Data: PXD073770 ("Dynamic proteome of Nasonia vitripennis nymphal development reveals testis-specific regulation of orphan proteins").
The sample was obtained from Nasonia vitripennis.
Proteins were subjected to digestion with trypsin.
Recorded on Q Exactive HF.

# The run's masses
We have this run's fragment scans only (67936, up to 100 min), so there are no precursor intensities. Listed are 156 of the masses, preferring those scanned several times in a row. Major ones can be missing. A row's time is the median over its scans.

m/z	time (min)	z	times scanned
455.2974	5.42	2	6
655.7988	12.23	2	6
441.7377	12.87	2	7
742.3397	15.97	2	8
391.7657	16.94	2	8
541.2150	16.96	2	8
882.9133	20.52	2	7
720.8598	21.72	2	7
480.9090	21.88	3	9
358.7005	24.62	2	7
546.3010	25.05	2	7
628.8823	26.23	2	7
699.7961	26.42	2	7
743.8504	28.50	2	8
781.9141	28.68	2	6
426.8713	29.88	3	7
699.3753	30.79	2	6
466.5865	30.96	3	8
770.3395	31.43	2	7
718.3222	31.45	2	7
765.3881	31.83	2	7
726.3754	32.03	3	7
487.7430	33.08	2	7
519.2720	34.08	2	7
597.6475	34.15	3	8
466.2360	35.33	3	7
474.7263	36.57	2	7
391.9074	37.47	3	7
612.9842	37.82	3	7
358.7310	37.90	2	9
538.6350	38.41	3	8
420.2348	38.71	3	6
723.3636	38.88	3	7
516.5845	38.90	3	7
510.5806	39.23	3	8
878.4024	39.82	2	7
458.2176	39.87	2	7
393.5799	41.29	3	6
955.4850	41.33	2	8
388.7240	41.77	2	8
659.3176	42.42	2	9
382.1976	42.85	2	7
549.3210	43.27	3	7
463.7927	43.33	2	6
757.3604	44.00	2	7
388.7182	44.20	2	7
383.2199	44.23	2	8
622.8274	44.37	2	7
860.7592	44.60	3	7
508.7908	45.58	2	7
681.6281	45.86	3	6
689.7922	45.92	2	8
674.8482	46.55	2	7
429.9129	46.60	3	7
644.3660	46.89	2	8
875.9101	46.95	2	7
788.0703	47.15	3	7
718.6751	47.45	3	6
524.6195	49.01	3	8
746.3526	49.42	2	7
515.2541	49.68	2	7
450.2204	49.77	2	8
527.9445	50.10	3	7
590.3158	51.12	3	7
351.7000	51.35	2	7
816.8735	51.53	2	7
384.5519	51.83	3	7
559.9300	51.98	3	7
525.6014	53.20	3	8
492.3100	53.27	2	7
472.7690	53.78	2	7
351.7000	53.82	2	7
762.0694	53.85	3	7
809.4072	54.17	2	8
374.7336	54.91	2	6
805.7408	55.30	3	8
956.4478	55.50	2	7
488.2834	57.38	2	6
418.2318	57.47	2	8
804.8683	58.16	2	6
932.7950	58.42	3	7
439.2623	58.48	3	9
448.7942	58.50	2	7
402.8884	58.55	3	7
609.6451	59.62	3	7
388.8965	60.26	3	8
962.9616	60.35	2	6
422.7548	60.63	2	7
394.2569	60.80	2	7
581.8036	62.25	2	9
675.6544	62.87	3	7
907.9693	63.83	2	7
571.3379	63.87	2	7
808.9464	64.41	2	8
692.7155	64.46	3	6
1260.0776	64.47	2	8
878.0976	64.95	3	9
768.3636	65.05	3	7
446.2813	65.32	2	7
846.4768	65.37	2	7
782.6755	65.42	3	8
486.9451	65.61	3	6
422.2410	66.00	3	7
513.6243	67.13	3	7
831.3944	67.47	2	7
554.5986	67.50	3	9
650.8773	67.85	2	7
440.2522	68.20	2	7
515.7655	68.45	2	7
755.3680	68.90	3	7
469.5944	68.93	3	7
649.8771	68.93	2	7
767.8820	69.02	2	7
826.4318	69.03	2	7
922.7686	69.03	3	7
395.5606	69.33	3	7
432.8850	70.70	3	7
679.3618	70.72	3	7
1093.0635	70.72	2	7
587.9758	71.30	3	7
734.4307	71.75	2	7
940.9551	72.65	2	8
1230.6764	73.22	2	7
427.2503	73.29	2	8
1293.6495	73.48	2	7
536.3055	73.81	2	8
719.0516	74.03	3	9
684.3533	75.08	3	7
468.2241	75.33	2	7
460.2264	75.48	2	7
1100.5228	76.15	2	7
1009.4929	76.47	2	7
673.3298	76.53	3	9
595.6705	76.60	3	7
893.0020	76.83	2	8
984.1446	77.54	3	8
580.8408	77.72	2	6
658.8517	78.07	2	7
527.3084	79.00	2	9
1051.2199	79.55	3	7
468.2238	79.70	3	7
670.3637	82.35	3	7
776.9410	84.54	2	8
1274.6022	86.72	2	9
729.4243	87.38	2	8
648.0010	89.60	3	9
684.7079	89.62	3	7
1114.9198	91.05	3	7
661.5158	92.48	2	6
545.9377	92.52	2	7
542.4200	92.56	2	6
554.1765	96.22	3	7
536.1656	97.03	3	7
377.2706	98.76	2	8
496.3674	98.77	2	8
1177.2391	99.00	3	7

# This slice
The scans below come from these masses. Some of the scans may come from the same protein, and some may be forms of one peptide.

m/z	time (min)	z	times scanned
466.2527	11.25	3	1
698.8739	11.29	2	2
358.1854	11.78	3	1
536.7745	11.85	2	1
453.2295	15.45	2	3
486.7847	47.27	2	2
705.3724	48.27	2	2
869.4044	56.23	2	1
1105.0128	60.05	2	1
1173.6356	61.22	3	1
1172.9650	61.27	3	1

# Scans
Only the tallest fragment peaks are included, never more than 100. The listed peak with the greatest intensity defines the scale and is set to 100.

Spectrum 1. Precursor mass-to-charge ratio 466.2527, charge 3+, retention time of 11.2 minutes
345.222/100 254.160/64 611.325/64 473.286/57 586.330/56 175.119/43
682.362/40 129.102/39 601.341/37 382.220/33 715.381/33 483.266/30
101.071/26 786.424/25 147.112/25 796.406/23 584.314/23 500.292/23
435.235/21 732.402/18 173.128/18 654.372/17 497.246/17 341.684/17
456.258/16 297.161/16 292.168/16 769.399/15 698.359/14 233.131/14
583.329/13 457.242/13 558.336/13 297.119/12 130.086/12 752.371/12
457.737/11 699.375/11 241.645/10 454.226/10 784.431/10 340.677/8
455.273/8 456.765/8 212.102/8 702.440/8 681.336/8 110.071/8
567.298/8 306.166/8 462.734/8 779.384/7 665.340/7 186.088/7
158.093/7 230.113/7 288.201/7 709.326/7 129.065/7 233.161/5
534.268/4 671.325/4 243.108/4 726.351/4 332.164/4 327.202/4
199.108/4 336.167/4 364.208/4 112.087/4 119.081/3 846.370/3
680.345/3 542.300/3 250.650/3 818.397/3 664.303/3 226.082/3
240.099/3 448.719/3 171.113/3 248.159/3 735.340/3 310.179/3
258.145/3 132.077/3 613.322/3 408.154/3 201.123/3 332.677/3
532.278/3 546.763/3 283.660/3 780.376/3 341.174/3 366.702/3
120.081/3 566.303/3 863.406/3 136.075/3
Top candidate: RPQTQANQQGLR
Certainty: very strong
From: Chitin-binding type-2 domain-containing protein (A0A7M7QH37)
Fragment assignments: [(175.119, "y1"), (288.201, "y2"), (345.222, "y3"), (473.286, "y4"), (601.341, "y5"), (715.381, "y6"), (786.424, "y7"), (457.737, "y8^2"), (254.160, "b2"), (382.220, "b3"), (483.266, "b4"), (611.325, "b5"), (306.166, "b5^2"), (682.362, "b6"), (341.684, "b6^2"), (796.406, "b7"), (462.734, "b8^2"), (158.093, "y1-NH3"), (455.273, "y4-H2O"), (456.258, "y4-NH3"), (584.314, "y5-NH3"), (698.359, "y6-NH3"), (769.399, "y7-NH3"), (364.208, "b3-H2O"), (233.131, "b4-H2O^2"), (297.161, "b5-H2O^2"), (665.340, "b6-NH3"), (332.677, "b6-H2O^2"), (779.384, "b7-NH3"), (454.226, "b8-NH3^2"), (546.763, "b10-NH3^2"), (583.329, "a5"), (171.113, "int. GL"), (186.088, "int. AN"), (212.102, "int. QT-H2O"), (230.113, "int. QT"), (243.108, "int. NQ"), (101.071, "Imm-Q"), (112.087, "Imm-R-NH3")]

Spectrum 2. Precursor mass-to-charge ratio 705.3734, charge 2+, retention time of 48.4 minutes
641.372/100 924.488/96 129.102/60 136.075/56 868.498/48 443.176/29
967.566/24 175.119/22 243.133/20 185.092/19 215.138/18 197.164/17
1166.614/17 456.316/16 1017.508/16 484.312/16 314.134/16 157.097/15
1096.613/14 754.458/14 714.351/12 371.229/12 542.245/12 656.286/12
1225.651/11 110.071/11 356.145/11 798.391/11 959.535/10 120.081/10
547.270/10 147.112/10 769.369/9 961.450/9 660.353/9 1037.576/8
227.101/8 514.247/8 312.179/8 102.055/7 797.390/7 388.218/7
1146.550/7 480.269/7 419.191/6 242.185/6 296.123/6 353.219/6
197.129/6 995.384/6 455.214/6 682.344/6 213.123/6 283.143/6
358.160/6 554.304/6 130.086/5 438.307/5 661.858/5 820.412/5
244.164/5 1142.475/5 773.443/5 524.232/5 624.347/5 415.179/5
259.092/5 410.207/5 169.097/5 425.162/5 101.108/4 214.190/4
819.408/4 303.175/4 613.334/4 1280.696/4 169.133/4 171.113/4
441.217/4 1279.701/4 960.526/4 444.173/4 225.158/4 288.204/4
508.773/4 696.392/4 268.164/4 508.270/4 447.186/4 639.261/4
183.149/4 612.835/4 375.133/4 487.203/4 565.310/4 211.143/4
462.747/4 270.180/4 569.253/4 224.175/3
Top candidate: SPEEVNIPLQQR
Certainty: very strong
From: Chitin-binding type-2 domain-containing protein (A0A7M7QH37)
Fragment assignments: [(175.119, "y1"), (303.175, "y2"), (641.372, "y5"), (754.458, "y6"), (868.498, "y7"), (967.566, "y8"), (1096.613, "y9"), (1225.651, "y10"), (613.334, "y10^2"), (661.858, "y11^2"), (185.092, "b2"), (314.134, "b3"), (443.176, "b4"), (542.245, "b5"), (656.286, "b6"), (769.369, "b7"), (624.347, "y5-NH3"), (296.123, "b3-H2O"), (425.162, "b4-H2O"), (524.232, "b5-H2O"), (639.261, "b6-NH3"), (157.097, "a2"), (415.179, "a4"), (514.247, "a5"), (356.145, "int. PEE"), (358.160, "int. EEV"), (455.214, "int. PEEV"), (569.253, "int. PEEVN"), (102.055, "Imm-E")]
Likely also present: KIEIPLPNEQAR (2+, m/z 704.40): b2 242.185, b3 371.229, b4 484.312, y6 714.351, y8 924.488, y9 1037.576, y10 1166.614, y11 1279.701

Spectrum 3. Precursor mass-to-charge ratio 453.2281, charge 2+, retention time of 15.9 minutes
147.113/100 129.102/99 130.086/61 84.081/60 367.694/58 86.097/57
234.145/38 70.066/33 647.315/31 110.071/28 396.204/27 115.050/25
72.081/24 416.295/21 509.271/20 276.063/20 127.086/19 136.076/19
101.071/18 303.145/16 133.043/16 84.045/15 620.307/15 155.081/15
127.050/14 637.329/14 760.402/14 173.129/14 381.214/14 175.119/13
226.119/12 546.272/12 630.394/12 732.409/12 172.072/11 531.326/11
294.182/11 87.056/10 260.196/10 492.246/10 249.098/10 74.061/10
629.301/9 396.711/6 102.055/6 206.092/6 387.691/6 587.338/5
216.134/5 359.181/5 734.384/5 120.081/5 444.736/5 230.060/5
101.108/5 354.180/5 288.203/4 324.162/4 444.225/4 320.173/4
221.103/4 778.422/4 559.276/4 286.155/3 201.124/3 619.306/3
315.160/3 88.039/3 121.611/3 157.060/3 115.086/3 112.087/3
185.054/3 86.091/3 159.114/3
Top candidate: GGGPQQFSK
Certainty: very strong
From: Chitin-binding type-2 domain-containing protein (A0A7M7QH37)
Fragment assignments: [(147.113, "y1"), (234.145, "y2"), (381.214, "y3"), (509.271, "y4"), (637.329, "y5"), (734.384, "y6"), (367.694, "y6^2"), (396.204, "y7^2"), (115.050, "b2"), (172.072, "b3"), (129.102, "y1-H2O"), (130.086, "y1-NH3"), (216.134, "y2-H2O"), (492.246, "y4-NH3"), (620.307, "y5-NH3"), (359.181, "y6-NH3^2"), (387.691, "y7-NH3^2"), (87.056, "a2"), (444.225, "precursor-H2O^2"), (354.180, "int. PQQ"), (70.066, "Imm-P"), (84.045, "Imm-Q-NH3"), (84.081, "Imm-K-NH3"), (101.071, "Imm-Q"), (101.108, "Imm-K"), (120.081, "Imm-F")]

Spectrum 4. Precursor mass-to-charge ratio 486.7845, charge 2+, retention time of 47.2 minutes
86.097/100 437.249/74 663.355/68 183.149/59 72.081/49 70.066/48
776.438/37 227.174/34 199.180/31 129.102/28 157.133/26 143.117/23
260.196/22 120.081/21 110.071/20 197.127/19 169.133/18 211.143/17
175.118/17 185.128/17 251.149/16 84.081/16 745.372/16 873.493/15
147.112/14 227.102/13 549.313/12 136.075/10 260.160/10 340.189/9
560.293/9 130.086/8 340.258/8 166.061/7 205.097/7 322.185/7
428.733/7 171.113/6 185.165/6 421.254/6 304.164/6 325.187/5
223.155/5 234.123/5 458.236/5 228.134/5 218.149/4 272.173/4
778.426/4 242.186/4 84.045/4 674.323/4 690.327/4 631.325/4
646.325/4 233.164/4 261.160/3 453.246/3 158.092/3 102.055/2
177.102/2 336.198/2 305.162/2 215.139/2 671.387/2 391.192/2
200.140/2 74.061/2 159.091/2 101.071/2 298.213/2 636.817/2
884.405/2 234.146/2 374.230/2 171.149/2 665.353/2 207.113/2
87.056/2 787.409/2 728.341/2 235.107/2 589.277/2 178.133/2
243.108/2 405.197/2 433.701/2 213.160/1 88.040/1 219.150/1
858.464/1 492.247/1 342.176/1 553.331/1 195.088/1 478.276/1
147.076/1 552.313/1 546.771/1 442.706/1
Top candidate: VPINQVFR
Certainty: very strong
From: Chitin-binding type-2 domain-containing protein (A0A7M7QH37)
Fragment assignments: [(175.118, "y1"), (322.185, "y2"), (421.254, "y3"), (549.313, "y4"), (663.355, "y5"), (776.438, "y6"), (873.493, "y7"), (437.249, "y7^2"), (197.127, "b2"), (552.313, "b5"), (158.092, "y1-NH3"), (305.162, "y2-NH3"), (646.325, "y5-NH3"), (428.733, "y7-NH3^2"), (169.133, "a2"), (183.149, "int. PI-CO"), (200.140, "int. IN-CO"), (211.143, "int. PI"), (228.134, "int. IN"), (243.108, "int. NQ"), (325.187, "int. PIN"), (342.176, "int. NQV"), (453.246, "int. PINQ"), (70.066, "Imm-P"), (72.081, "Imm-V"), (84.045, "Imm-Q-NH3"), (86.097, "Imm-L/I"), (87.056, "Imm-N"), (101.071, "Imm-Q"), (120.081, "Imm-F")]

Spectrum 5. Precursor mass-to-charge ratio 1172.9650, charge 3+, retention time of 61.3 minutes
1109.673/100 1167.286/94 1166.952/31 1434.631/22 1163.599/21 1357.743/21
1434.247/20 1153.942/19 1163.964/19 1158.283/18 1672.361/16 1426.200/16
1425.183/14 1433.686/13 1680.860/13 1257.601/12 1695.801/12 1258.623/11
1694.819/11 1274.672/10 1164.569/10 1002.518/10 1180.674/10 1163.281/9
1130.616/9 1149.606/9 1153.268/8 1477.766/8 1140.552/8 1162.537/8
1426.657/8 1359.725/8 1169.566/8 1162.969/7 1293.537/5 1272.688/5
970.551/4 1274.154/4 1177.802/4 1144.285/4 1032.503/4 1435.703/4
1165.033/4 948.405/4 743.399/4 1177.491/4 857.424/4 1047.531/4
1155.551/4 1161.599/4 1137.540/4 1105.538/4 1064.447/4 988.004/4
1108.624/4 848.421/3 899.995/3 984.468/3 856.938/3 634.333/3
Top candidate: RPIYIAQQPIPTINSLPSGGRPQPSPSTPQYR
Certainty: weak
From: Chitin-binding type-2 domain-containing protein (A0A7M7QH37), if the peptide is right
Fragment assignments: [(848.421, "y7"), (1032.503, "y9"), (1257.601, "y11"), (1274.154, "y24^2"), (1680.860, "y31^2"), (970.551, "b8"), (1180.674, "b10"), (1130.616, "b21^2"), (1477.766, "b28^2"), (1694.819, "y16-NH3"), (1672.361, "y31-NH3^2"), (1166.952, "precursor-H2O^3"), (1167.286, "precursor-NH3^3")]

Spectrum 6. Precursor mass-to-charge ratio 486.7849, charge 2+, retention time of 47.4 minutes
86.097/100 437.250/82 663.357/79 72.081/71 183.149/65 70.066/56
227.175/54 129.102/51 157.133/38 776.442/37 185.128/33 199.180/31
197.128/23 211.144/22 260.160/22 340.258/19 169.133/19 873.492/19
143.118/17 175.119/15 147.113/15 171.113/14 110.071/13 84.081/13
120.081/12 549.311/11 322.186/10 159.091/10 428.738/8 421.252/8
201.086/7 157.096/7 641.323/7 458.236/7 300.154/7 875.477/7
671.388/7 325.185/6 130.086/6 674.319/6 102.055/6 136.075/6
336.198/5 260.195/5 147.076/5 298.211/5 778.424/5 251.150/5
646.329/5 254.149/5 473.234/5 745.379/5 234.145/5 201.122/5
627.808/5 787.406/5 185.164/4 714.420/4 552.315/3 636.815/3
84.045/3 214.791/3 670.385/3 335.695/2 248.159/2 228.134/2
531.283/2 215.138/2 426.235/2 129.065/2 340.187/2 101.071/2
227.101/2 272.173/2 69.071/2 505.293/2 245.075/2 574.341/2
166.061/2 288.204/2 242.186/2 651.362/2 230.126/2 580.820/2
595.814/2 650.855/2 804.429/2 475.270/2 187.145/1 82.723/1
Same precursor as scan 4 and at about the same time. Shared peaks include scan 4's y1, y2, y3, y4, y5, y6, y7 and y7^2.
Top candidate: VPINQVFR
Certainty: very strong
From: Chitin-binding type-2 domain-containing protein (A0A7M7QH37)
Fragment assignments: [(175.119, "y1"), (322.186, "y2"), (421.252, "y3"), (549.311, "y4"), (663.357, "y5"), (776.442, "y6"), (873.492, "y7"), (437.250, "y7^2"), (197.128, "b2"), (552.315, "b5"), (646.329, "y5-NH3"), (428.738, "y7-NH3^2"), (169.133, "a2"), (183.149, "int. PI-CO"), (211.144, "int. PI"), (228.134, "int. IN"), (325.185, "int. PIN"), (70.066, "Imm-P"), (72.081, "Imm-V"), (84.045, "Imm-Q-NH3"), (86.097, "Imm-L/I"), (101.071, "Imm-Q"), (120.081, "Imm-F")]

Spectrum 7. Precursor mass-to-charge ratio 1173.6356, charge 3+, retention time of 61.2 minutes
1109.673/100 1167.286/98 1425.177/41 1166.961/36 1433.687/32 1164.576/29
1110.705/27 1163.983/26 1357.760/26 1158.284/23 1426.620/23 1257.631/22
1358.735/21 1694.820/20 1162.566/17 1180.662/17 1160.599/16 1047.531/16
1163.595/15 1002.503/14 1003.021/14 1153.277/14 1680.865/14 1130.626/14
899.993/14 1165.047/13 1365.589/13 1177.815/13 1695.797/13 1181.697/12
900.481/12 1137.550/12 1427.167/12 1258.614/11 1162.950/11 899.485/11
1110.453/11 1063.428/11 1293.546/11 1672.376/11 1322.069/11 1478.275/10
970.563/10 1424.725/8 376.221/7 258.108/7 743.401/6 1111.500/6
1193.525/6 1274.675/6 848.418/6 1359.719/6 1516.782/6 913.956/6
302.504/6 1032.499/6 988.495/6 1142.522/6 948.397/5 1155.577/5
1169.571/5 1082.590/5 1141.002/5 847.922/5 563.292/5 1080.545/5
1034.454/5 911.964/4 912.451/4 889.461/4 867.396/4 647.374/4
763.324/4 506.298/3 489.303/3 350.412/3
Top candidate: RPIYIAQQPIPTINSLPSGGRPQPSPSTPQYR with an M+2 precursor
Certainty: weak
Alternatives: RPIYIAQQPIPTINSLPSGGRPQ[Deamidated]PSPSTPQYR with an M+1 precursor [very weak]
From: Chitin-binding type-2 domain-containing protein (A0A7M7QH37), if the peptide is right
Fragment assignments, taking the likeliest candidate: [(563.292, "y4"), (848.418, "y7"), (1032.499, "y9"), (1257.631, "y11"), (1680.865, "y31^2"), (970.563, "b8"), (1180.662, "b10"), (1130.626, "b21^2"), (1694.820, "y16-NH3"), (847.922, "y16-NH3^2"), (1160.599, "y22-NH3^2"), (1672.376, "y31-NH3^2"), (1166.961, "precursor-H2O^3"), (1167.286, "precursor-NH3^3")]

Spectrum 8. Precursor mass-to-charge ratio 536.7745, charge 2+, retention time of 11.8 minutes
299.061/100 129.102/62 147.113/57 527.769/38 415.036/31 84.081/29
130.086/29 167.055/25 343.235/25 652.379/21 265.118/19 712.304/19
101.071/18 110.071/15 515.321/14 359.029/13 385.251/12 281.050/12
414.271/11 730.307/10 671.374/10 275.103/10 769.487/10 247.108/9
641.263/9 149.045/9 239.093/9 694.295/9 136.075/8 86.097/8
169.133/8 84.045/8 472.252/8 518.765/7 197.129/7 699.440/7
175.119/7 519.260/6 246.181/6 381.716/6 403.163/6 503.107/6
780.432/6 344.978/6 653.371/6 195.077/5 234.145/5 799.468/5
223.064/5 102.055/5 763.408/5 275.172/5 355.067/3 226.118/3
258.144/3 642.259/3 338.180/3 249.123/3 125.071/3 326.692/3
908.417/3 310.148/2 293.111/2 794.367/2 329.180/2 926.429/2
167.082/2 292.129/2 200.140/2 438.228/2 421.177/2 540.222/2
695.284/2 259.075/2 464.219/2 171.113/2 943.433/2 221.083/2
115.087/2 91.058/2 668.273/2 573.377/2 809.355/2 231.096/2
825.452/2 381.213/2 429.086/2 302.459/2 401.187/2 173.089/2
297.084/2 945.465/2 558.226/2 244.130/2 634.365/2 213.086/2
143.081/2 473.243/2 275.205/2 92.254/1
Top candidate: EYQHTAPVK
Certainty: very strong
From: Chitin-binding type-2 domain-containing protein (A0A7M7QH37)
Fragment assignments: [(147.113, "y1"), (246.181, "y2"), (343.235, "y3"), (414.271, "y4"), (515.321, "y5"), (652.379, "y6"), (326.692, "y6^2"), (780.432, "y7"), (472.252, "y8^2"), (293.111, "b2"), (421.177, "b3"), (558.226, "b4"), (730.307, "b6"), (926.429, "b8"), (129.102, "y1-H2O"), (130.086, "y1-NH3"), (634.365, "y6-H2O"), (763.408, "y7-NH3"), (381.716, "y7-H2O^2"), (275.103, "b2-H2O"), (403.163, "b3-H2O"), (540.222, "b4-H2O"), (641.263, "b5-H2O"), (642.259, "b5-NH3"), (712.304, "b6-H2O"), (809.355, "b7-H2O"), (908.417, "b8-H2O"), (102.055, "a1"), (265.118, "a2"), (527.769, "precursor-H2O^2"), (84.045, "Imm-E-H2O"), (84.081, "Imm-K-NH3"), (101.071, "Imm-Q"), (110.071, "Imm-H"), (136.075, "Imm-Y")]

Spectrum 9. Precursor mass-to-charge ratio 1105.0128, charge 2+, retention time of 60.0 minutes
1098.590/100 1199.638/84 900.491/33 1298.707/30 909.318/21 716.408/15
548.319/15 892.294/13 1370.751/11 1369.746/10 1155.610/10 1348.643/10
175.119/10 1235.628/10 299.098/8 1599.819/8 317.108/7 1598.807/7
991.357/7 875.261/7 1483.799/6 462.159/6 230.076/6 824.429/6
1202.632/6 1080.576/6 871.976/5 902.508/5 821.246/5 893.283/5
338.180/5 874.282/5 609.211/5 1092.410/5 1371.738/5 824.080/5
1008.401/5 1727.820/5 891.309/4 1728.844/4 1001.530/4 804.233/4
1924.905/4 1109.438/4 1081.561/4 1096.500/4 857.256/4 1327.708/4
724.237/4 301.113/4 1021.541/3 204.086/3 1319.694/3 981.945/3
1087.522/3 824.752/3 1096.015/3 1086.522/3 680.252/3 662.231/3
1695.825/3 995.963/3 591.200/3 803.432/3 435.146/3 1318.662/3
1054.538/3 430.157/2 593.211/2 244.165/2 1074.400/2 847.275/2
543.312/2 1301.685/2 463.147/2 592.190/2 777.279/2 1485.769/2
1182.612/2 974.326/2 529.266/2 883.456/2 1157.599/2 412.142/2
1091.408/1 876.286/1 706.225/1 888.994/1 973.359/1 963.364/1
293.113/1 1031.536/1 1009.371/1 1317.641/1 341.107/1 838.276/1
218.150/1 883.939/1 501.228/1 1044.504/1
Top candidate: DNSYEDNAVTPTPSPAPIYR with an M+2 precursor
Certainty: very strong
From: Chitin-binding type-2 domain-containing protein (A0A7M7QH37)
Fragment assignments: [(175.119, "y1"), (338.180, "y2"), (548.319, "y4"), (716.408, "y6"), (803.432, "y7"), (900.491, "y8"), (1001.530, "y9"), (1098.590, "y10"), (1199.638, "y11"), (1298.707, "y12"), (1369.746, "y13"), (1483.799, "y14"), (1598.807, "y15"), (230.076, "b2"), (317.108, "b3"), (609.211, "b5"), (724.237, "b6"), (838.276, "b7"), (909.318, "b8"), (1008.401, "b9"), (1109.438, "b10"), (883.456, "y8-NH3"), (1080.576, "y10-H2O"), (1081.561, "y10-NH3"), (1182.612, "y11-NH3"), (299.098, "b3-H2O"), (462.159, "b4-H2O"), (463.147, "b4-NH3"), (591.200, "b5-H2O"), (592.190, "b5-NH3"), (706.225, "b6-H2O"), (821.246, "b7-NH3"), (891.309, "b8-H2O"), (892.294, "b8-NH3"), (991.357, "b9-NH3"), (1091.408, "b10-H2O"), (1092.410, "b10-NH3"), (293.113, "int. YE"), (301.113, "int. DNA"), (430.157, "int. EDNA"), (1370.751, "y13 M+1"), (1599.819, "y15 M+1")]

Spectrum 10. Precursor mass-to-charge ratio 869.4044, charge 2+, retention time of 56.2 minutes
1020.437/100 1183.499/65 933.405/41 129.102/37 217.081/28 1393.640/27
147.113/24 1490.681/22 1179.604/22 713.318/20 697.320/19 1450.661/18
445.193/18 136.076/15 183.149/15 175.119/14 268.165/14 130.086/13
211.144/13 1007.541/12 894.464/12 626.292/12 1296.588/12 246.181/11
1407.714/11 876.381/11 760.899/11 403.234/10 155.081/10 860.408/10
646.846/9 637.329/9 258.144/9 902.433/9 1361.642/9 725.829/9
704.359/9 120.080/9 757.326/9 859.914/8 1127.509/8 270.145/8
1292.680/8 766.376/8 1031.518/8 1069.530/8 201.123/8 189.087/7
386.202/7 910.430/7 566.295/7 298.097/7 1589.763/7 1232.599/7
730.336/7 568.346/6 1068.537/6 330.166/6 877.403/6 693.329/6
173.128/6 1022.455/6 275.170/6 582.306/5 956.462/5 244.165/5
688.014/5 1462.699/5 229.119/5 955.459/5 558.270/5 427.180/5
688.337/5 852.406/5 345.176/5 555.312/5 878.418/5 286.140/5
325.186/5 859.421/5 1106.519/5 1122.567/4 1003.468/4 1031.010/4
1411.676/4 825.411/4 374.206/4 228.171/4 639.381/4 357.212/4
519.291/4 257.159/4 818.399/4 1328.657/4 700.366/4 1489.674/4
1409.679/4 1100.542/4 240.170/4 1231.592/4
Top candidate: SSLGPLYSGYSGSSGYR
Certainty: very strong
From: Chitin-binding type-2 domain-containing protein (A0A7M7QH37)
Fragment assignments: [(175.119, "y1"), (626.292, "y6"), (713.318, "y7"), (876.381, "y8"), (933.405, "y9"), (1020.437, "y10"), (1183.499, "y11"), (1296.588, "y12"), (1393.640, "y13"), (697.320, "y13^2"), (1450.661, "y14"), (725.829, "y14^2"), (345.176, "b4"), (555.312, "b6"), (270.145, "b3-H2O"), (700.366, "b7-H2O"), (860.408, "precursor-H2O^2"), (258.144, "int. SLG"), (268.165, "int. LGP"), (374.206, "int. PLY"), (136.076, "Imm-Y")]
Likely also present: SEIDLGDIKEAYQQK (2+, m/z 868.94): y1 147.113, b2 217.081, y2 275.170, b3 330.166, b4 445.193, y4 566.295, y5 637.329, y6 766.376, y7 894.464, b10 1100.542, y10 1179.604, y11 1292.680, y12 1407.714, b13 1462.699

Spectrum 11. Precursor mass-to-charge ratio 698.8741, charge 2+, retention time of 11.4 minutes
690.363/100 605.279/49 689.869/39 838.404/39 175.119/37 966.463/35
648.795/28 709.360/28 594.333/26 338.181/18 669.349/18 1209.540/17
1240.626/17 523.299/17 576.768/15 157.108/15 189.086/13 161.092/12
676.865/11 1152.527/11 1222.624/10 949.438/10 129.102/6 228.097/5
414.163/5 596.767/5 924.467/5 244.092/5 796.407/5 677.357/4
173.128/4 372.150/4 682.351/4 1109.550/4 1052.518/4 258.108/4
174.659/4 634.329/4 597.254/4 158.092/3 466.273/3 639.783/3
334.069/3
Same neutral mass as scan 1, in a different charge state and at about the same time. Recurring here: scan 1's b6, b7 and y1.
Top candidate: RPQTQANQQGLR
Certainty: very strong
From: Chitin-binding type-2 domain-containing protein (A0A7M7QH37)
Fragment assignments: [(175.119, "y1"), (1240.626, "y11"), (682.351, "b6"), (796.407, "b7"), (924.467, "b8"), (1052.518, "b9"), (1109.550, "b10"), (1222.624, "b11"), (157.108, "y1-H2O"), (158.092, "y1-NH3"), (689.869, "precursor-H2O^2"), (690.363, "precursor-NH3^2")]
Likely also present: TSGGEQEDAGKYR (2+, m/z 699.32): b2 189.086, y2 338.181, y3 466.273, y4 523.299, y5 594.333, y6 709.360, y7 838.404, y8 966.463, y10 1152.527, y11 1209.540

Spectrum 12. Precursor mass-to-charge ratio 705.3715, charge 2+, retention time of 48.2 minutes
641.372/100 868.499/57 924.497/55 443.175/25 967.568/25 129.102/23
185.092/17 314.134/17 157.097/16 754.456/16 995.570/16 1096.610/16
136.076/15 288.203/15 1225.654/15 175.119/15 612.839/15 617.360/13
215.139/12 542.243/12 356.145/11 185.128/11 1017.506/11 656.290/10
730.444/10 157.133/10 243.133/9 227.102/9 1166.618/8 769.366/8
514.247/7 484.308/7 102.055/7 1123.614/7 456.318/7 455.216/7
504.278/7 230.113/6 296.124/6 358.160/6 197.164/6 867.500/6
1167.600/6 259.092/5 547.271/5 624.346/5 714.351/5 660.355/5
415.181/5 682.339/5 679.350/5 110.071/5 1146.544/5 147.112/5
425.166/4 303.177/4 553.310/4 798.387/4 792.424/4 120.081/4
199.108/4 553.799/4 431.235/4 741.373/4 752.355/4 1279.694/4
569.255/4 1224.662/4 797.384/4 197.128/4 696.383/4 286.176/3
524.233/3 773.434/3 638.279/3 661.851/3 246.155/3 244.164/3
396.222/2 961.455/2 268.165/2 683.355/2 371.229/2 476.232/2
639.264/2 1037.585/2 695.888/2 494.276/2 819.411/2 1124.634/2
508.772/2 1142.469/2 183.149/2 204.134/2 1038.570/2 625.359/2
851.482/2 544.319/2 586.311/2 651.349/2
The same precursor as scan 2 and at about the same time. Shared peaks include scan 2's y2, y5, y6, y7, y8, y9, y10 and y11^2.
Top candidate: SPEEVNIPLQQR
Certainty: very strong
From: Chitin-binding type-2 domain-containing protein (A0A7M7QH37)
Fragment assignments: [(175.119, "y1"), (303.177, "y2"), (431.235, "y3"), (544.319, "y4"), (641.372, "y5"), (754.456, "y6"), (868.499, "y7"), (967.568, "y8"), (1096.610, "y9"), (1225.654, "y10"), (661.851, "y11^2"), (185.092, "b2"), (314.134, "b3"), (443.175, "b4"), (542.243, "b5"), (656.290, "b6"), (769.366, "b7"), (624.346, "y5-NH3"), (296.124, "b3-H2O"), (425.166, "b4-H2O"), (524.233, "b5-H2O"), (638.279, "b6-H2O"), (639.264, "b6-NH3"), (157.097, "a2"), (415.181, "a4"), (514.247, "a5"), (741.373, "a7"), (199.108, "int. PE-CO"), (227.102, "int. PE"), (259.092, "int. EE"), (356.145, "int. PEE"), (358.160, "int. EEV"), (455.216, "int. PEEV"), (569.255, "int. PEEVN"), (682.339, "int. PEEVNI"), (102.055, "Imm-E")]
Likely also present: ALTQAGHIISEIR (2+, m/z 704.90): b2 185.128, b3 286.176, y2 288.203, y4 504.278, y5 617.360, b7 679.350, y6 730.444, y7 867.500, y10 1123.614, y11 1224.662

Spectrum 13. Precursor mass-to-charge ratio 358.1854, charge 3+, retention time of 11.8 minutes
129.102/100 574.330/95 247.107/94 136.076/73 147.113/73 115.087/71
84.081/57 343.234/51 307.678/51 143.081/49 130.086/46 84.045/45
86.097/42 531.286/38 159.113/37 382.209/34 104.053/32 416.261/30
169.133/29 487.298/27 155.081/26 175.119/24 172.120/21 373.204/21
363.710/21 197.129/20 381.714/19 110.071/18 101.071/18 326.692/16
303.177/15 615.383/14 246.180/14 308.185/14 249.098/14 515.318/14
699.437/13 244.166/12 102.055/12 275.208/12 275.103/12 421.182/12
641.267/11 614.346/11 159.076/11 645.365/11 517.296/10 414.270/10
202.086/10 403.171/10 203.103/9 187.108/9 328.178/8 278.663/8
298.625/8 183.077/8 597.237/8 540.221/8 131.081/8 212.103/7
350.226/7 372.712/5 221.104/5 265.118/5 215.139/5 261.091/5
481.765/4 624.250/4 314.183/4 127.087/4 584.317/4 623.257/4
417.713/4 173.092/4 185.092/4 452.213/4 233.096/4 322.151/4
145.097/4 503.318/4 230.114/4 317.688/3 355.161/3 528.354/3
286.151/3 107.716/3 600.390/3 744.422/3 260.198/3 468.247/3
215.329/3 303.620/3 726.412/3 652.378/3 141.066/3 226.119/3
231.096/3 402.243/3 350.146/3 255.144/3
Same neutral mass as scan 8, at another charge and at about the same time. Shared peaks include that scan's y1, y2, y3, y4, y5, y6 and y6^2.
Top candidate: EYQHTAPVK
Certainty: very strong
From: Chitin-binding type-2 domain-containing protein (A0A7M7QH37)
Fragment assignments: [(147.113, "y1"), (246.180, "y2"), (343.234, "y3"), (172.120, "y3^2"), (414.270, "y4"), (515.318, "y5"), (652.378, "y6"), (326.692, "y6^2"), (129.102, "y1-H2O"), (130.086, "y1-NH3"), (317.688, "y6-H2O^2"), (381.714, "y7-H2O^2"), (382.209, "y7-NH3^2"), (275.103, "b2-H2O"), (540.221, "b4-H2O"), (641.267, "b5-H2O"), (102.055, "a1"), (265.118, "a2"), (84.045, "Imm-E-H2O"), (84.081, "Imm-K-NH3"), (101.071, "Imm-Q"), (110.071, "Imm-H"), (136.076, "Imm-Y")]

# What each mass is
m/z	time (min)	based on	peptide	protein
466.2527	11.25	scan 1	RPQTQANQQGLR	Chitin-binding type-2 domain-containing protein (A0A7M7QH37)
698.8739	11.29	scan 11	RPQTQANQQGLR	Chitin-binding type-2 domain-containing protein (A0A7M7QH37)
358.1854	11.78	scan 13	EYQHTAPVK	Chitin-binding type-2 domain-containing protein (A0A7M7QH37)
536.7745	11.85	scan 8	EYQHTAPVK	Chitin-binding type-2 domain-containing protein (A0A7M7QH37)
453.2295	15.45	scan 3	GGGPQQFSK	Chitin-binding type-2 domain-containing protein (A0A7M7QH37)
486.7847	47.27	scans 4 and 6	VPINQVFR	Chitin-binding type-2 domain-containing protein (A0A7M7QH37)
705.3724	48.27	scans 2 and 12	SPEEVNIPLQQR	Chitin-binding type-2 domain-containing protein (A0A7M7QH37)
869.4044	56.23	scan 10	SSLGPLYSGYSGSSGYR	Chitin-binding type-2 domain-containing protein (A0A7M7QH37)
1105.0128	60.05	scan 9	DNSYEDNAVTPTPSPAPIYR with an M+2 precursor	Chitin-binding type-2 domain-containing protein (A0A7M7QH37)
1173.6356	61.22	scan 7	RPIYIAQQPIPTINSLPSGGRPQPSPSTPQYR with an M+2 precursor (uncertain)	Chitin-binding type-2 domain-containing protein (A0A7M7QH37), if the peptide is right
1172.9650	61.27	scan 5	RPIYIAQQPIPTINSLPSGGRPQPSPSTPQYR (uncertain)	Chitin-binding type-2 domain-containing protein (A0A7M7QH37), if the peptide is right

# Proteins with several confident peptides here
- Scans 1, 2, 3, 4, 6, 8, 9, 10, 11, 12 and 13: 7 peptides of Chitin-binding type-2 domain-containing protein (A0A7M7QH37). These scans cover residues 33-69, 89-97, 108-116 and 295-326 of its 339 residues. Scans 5 and 7 may belong here too.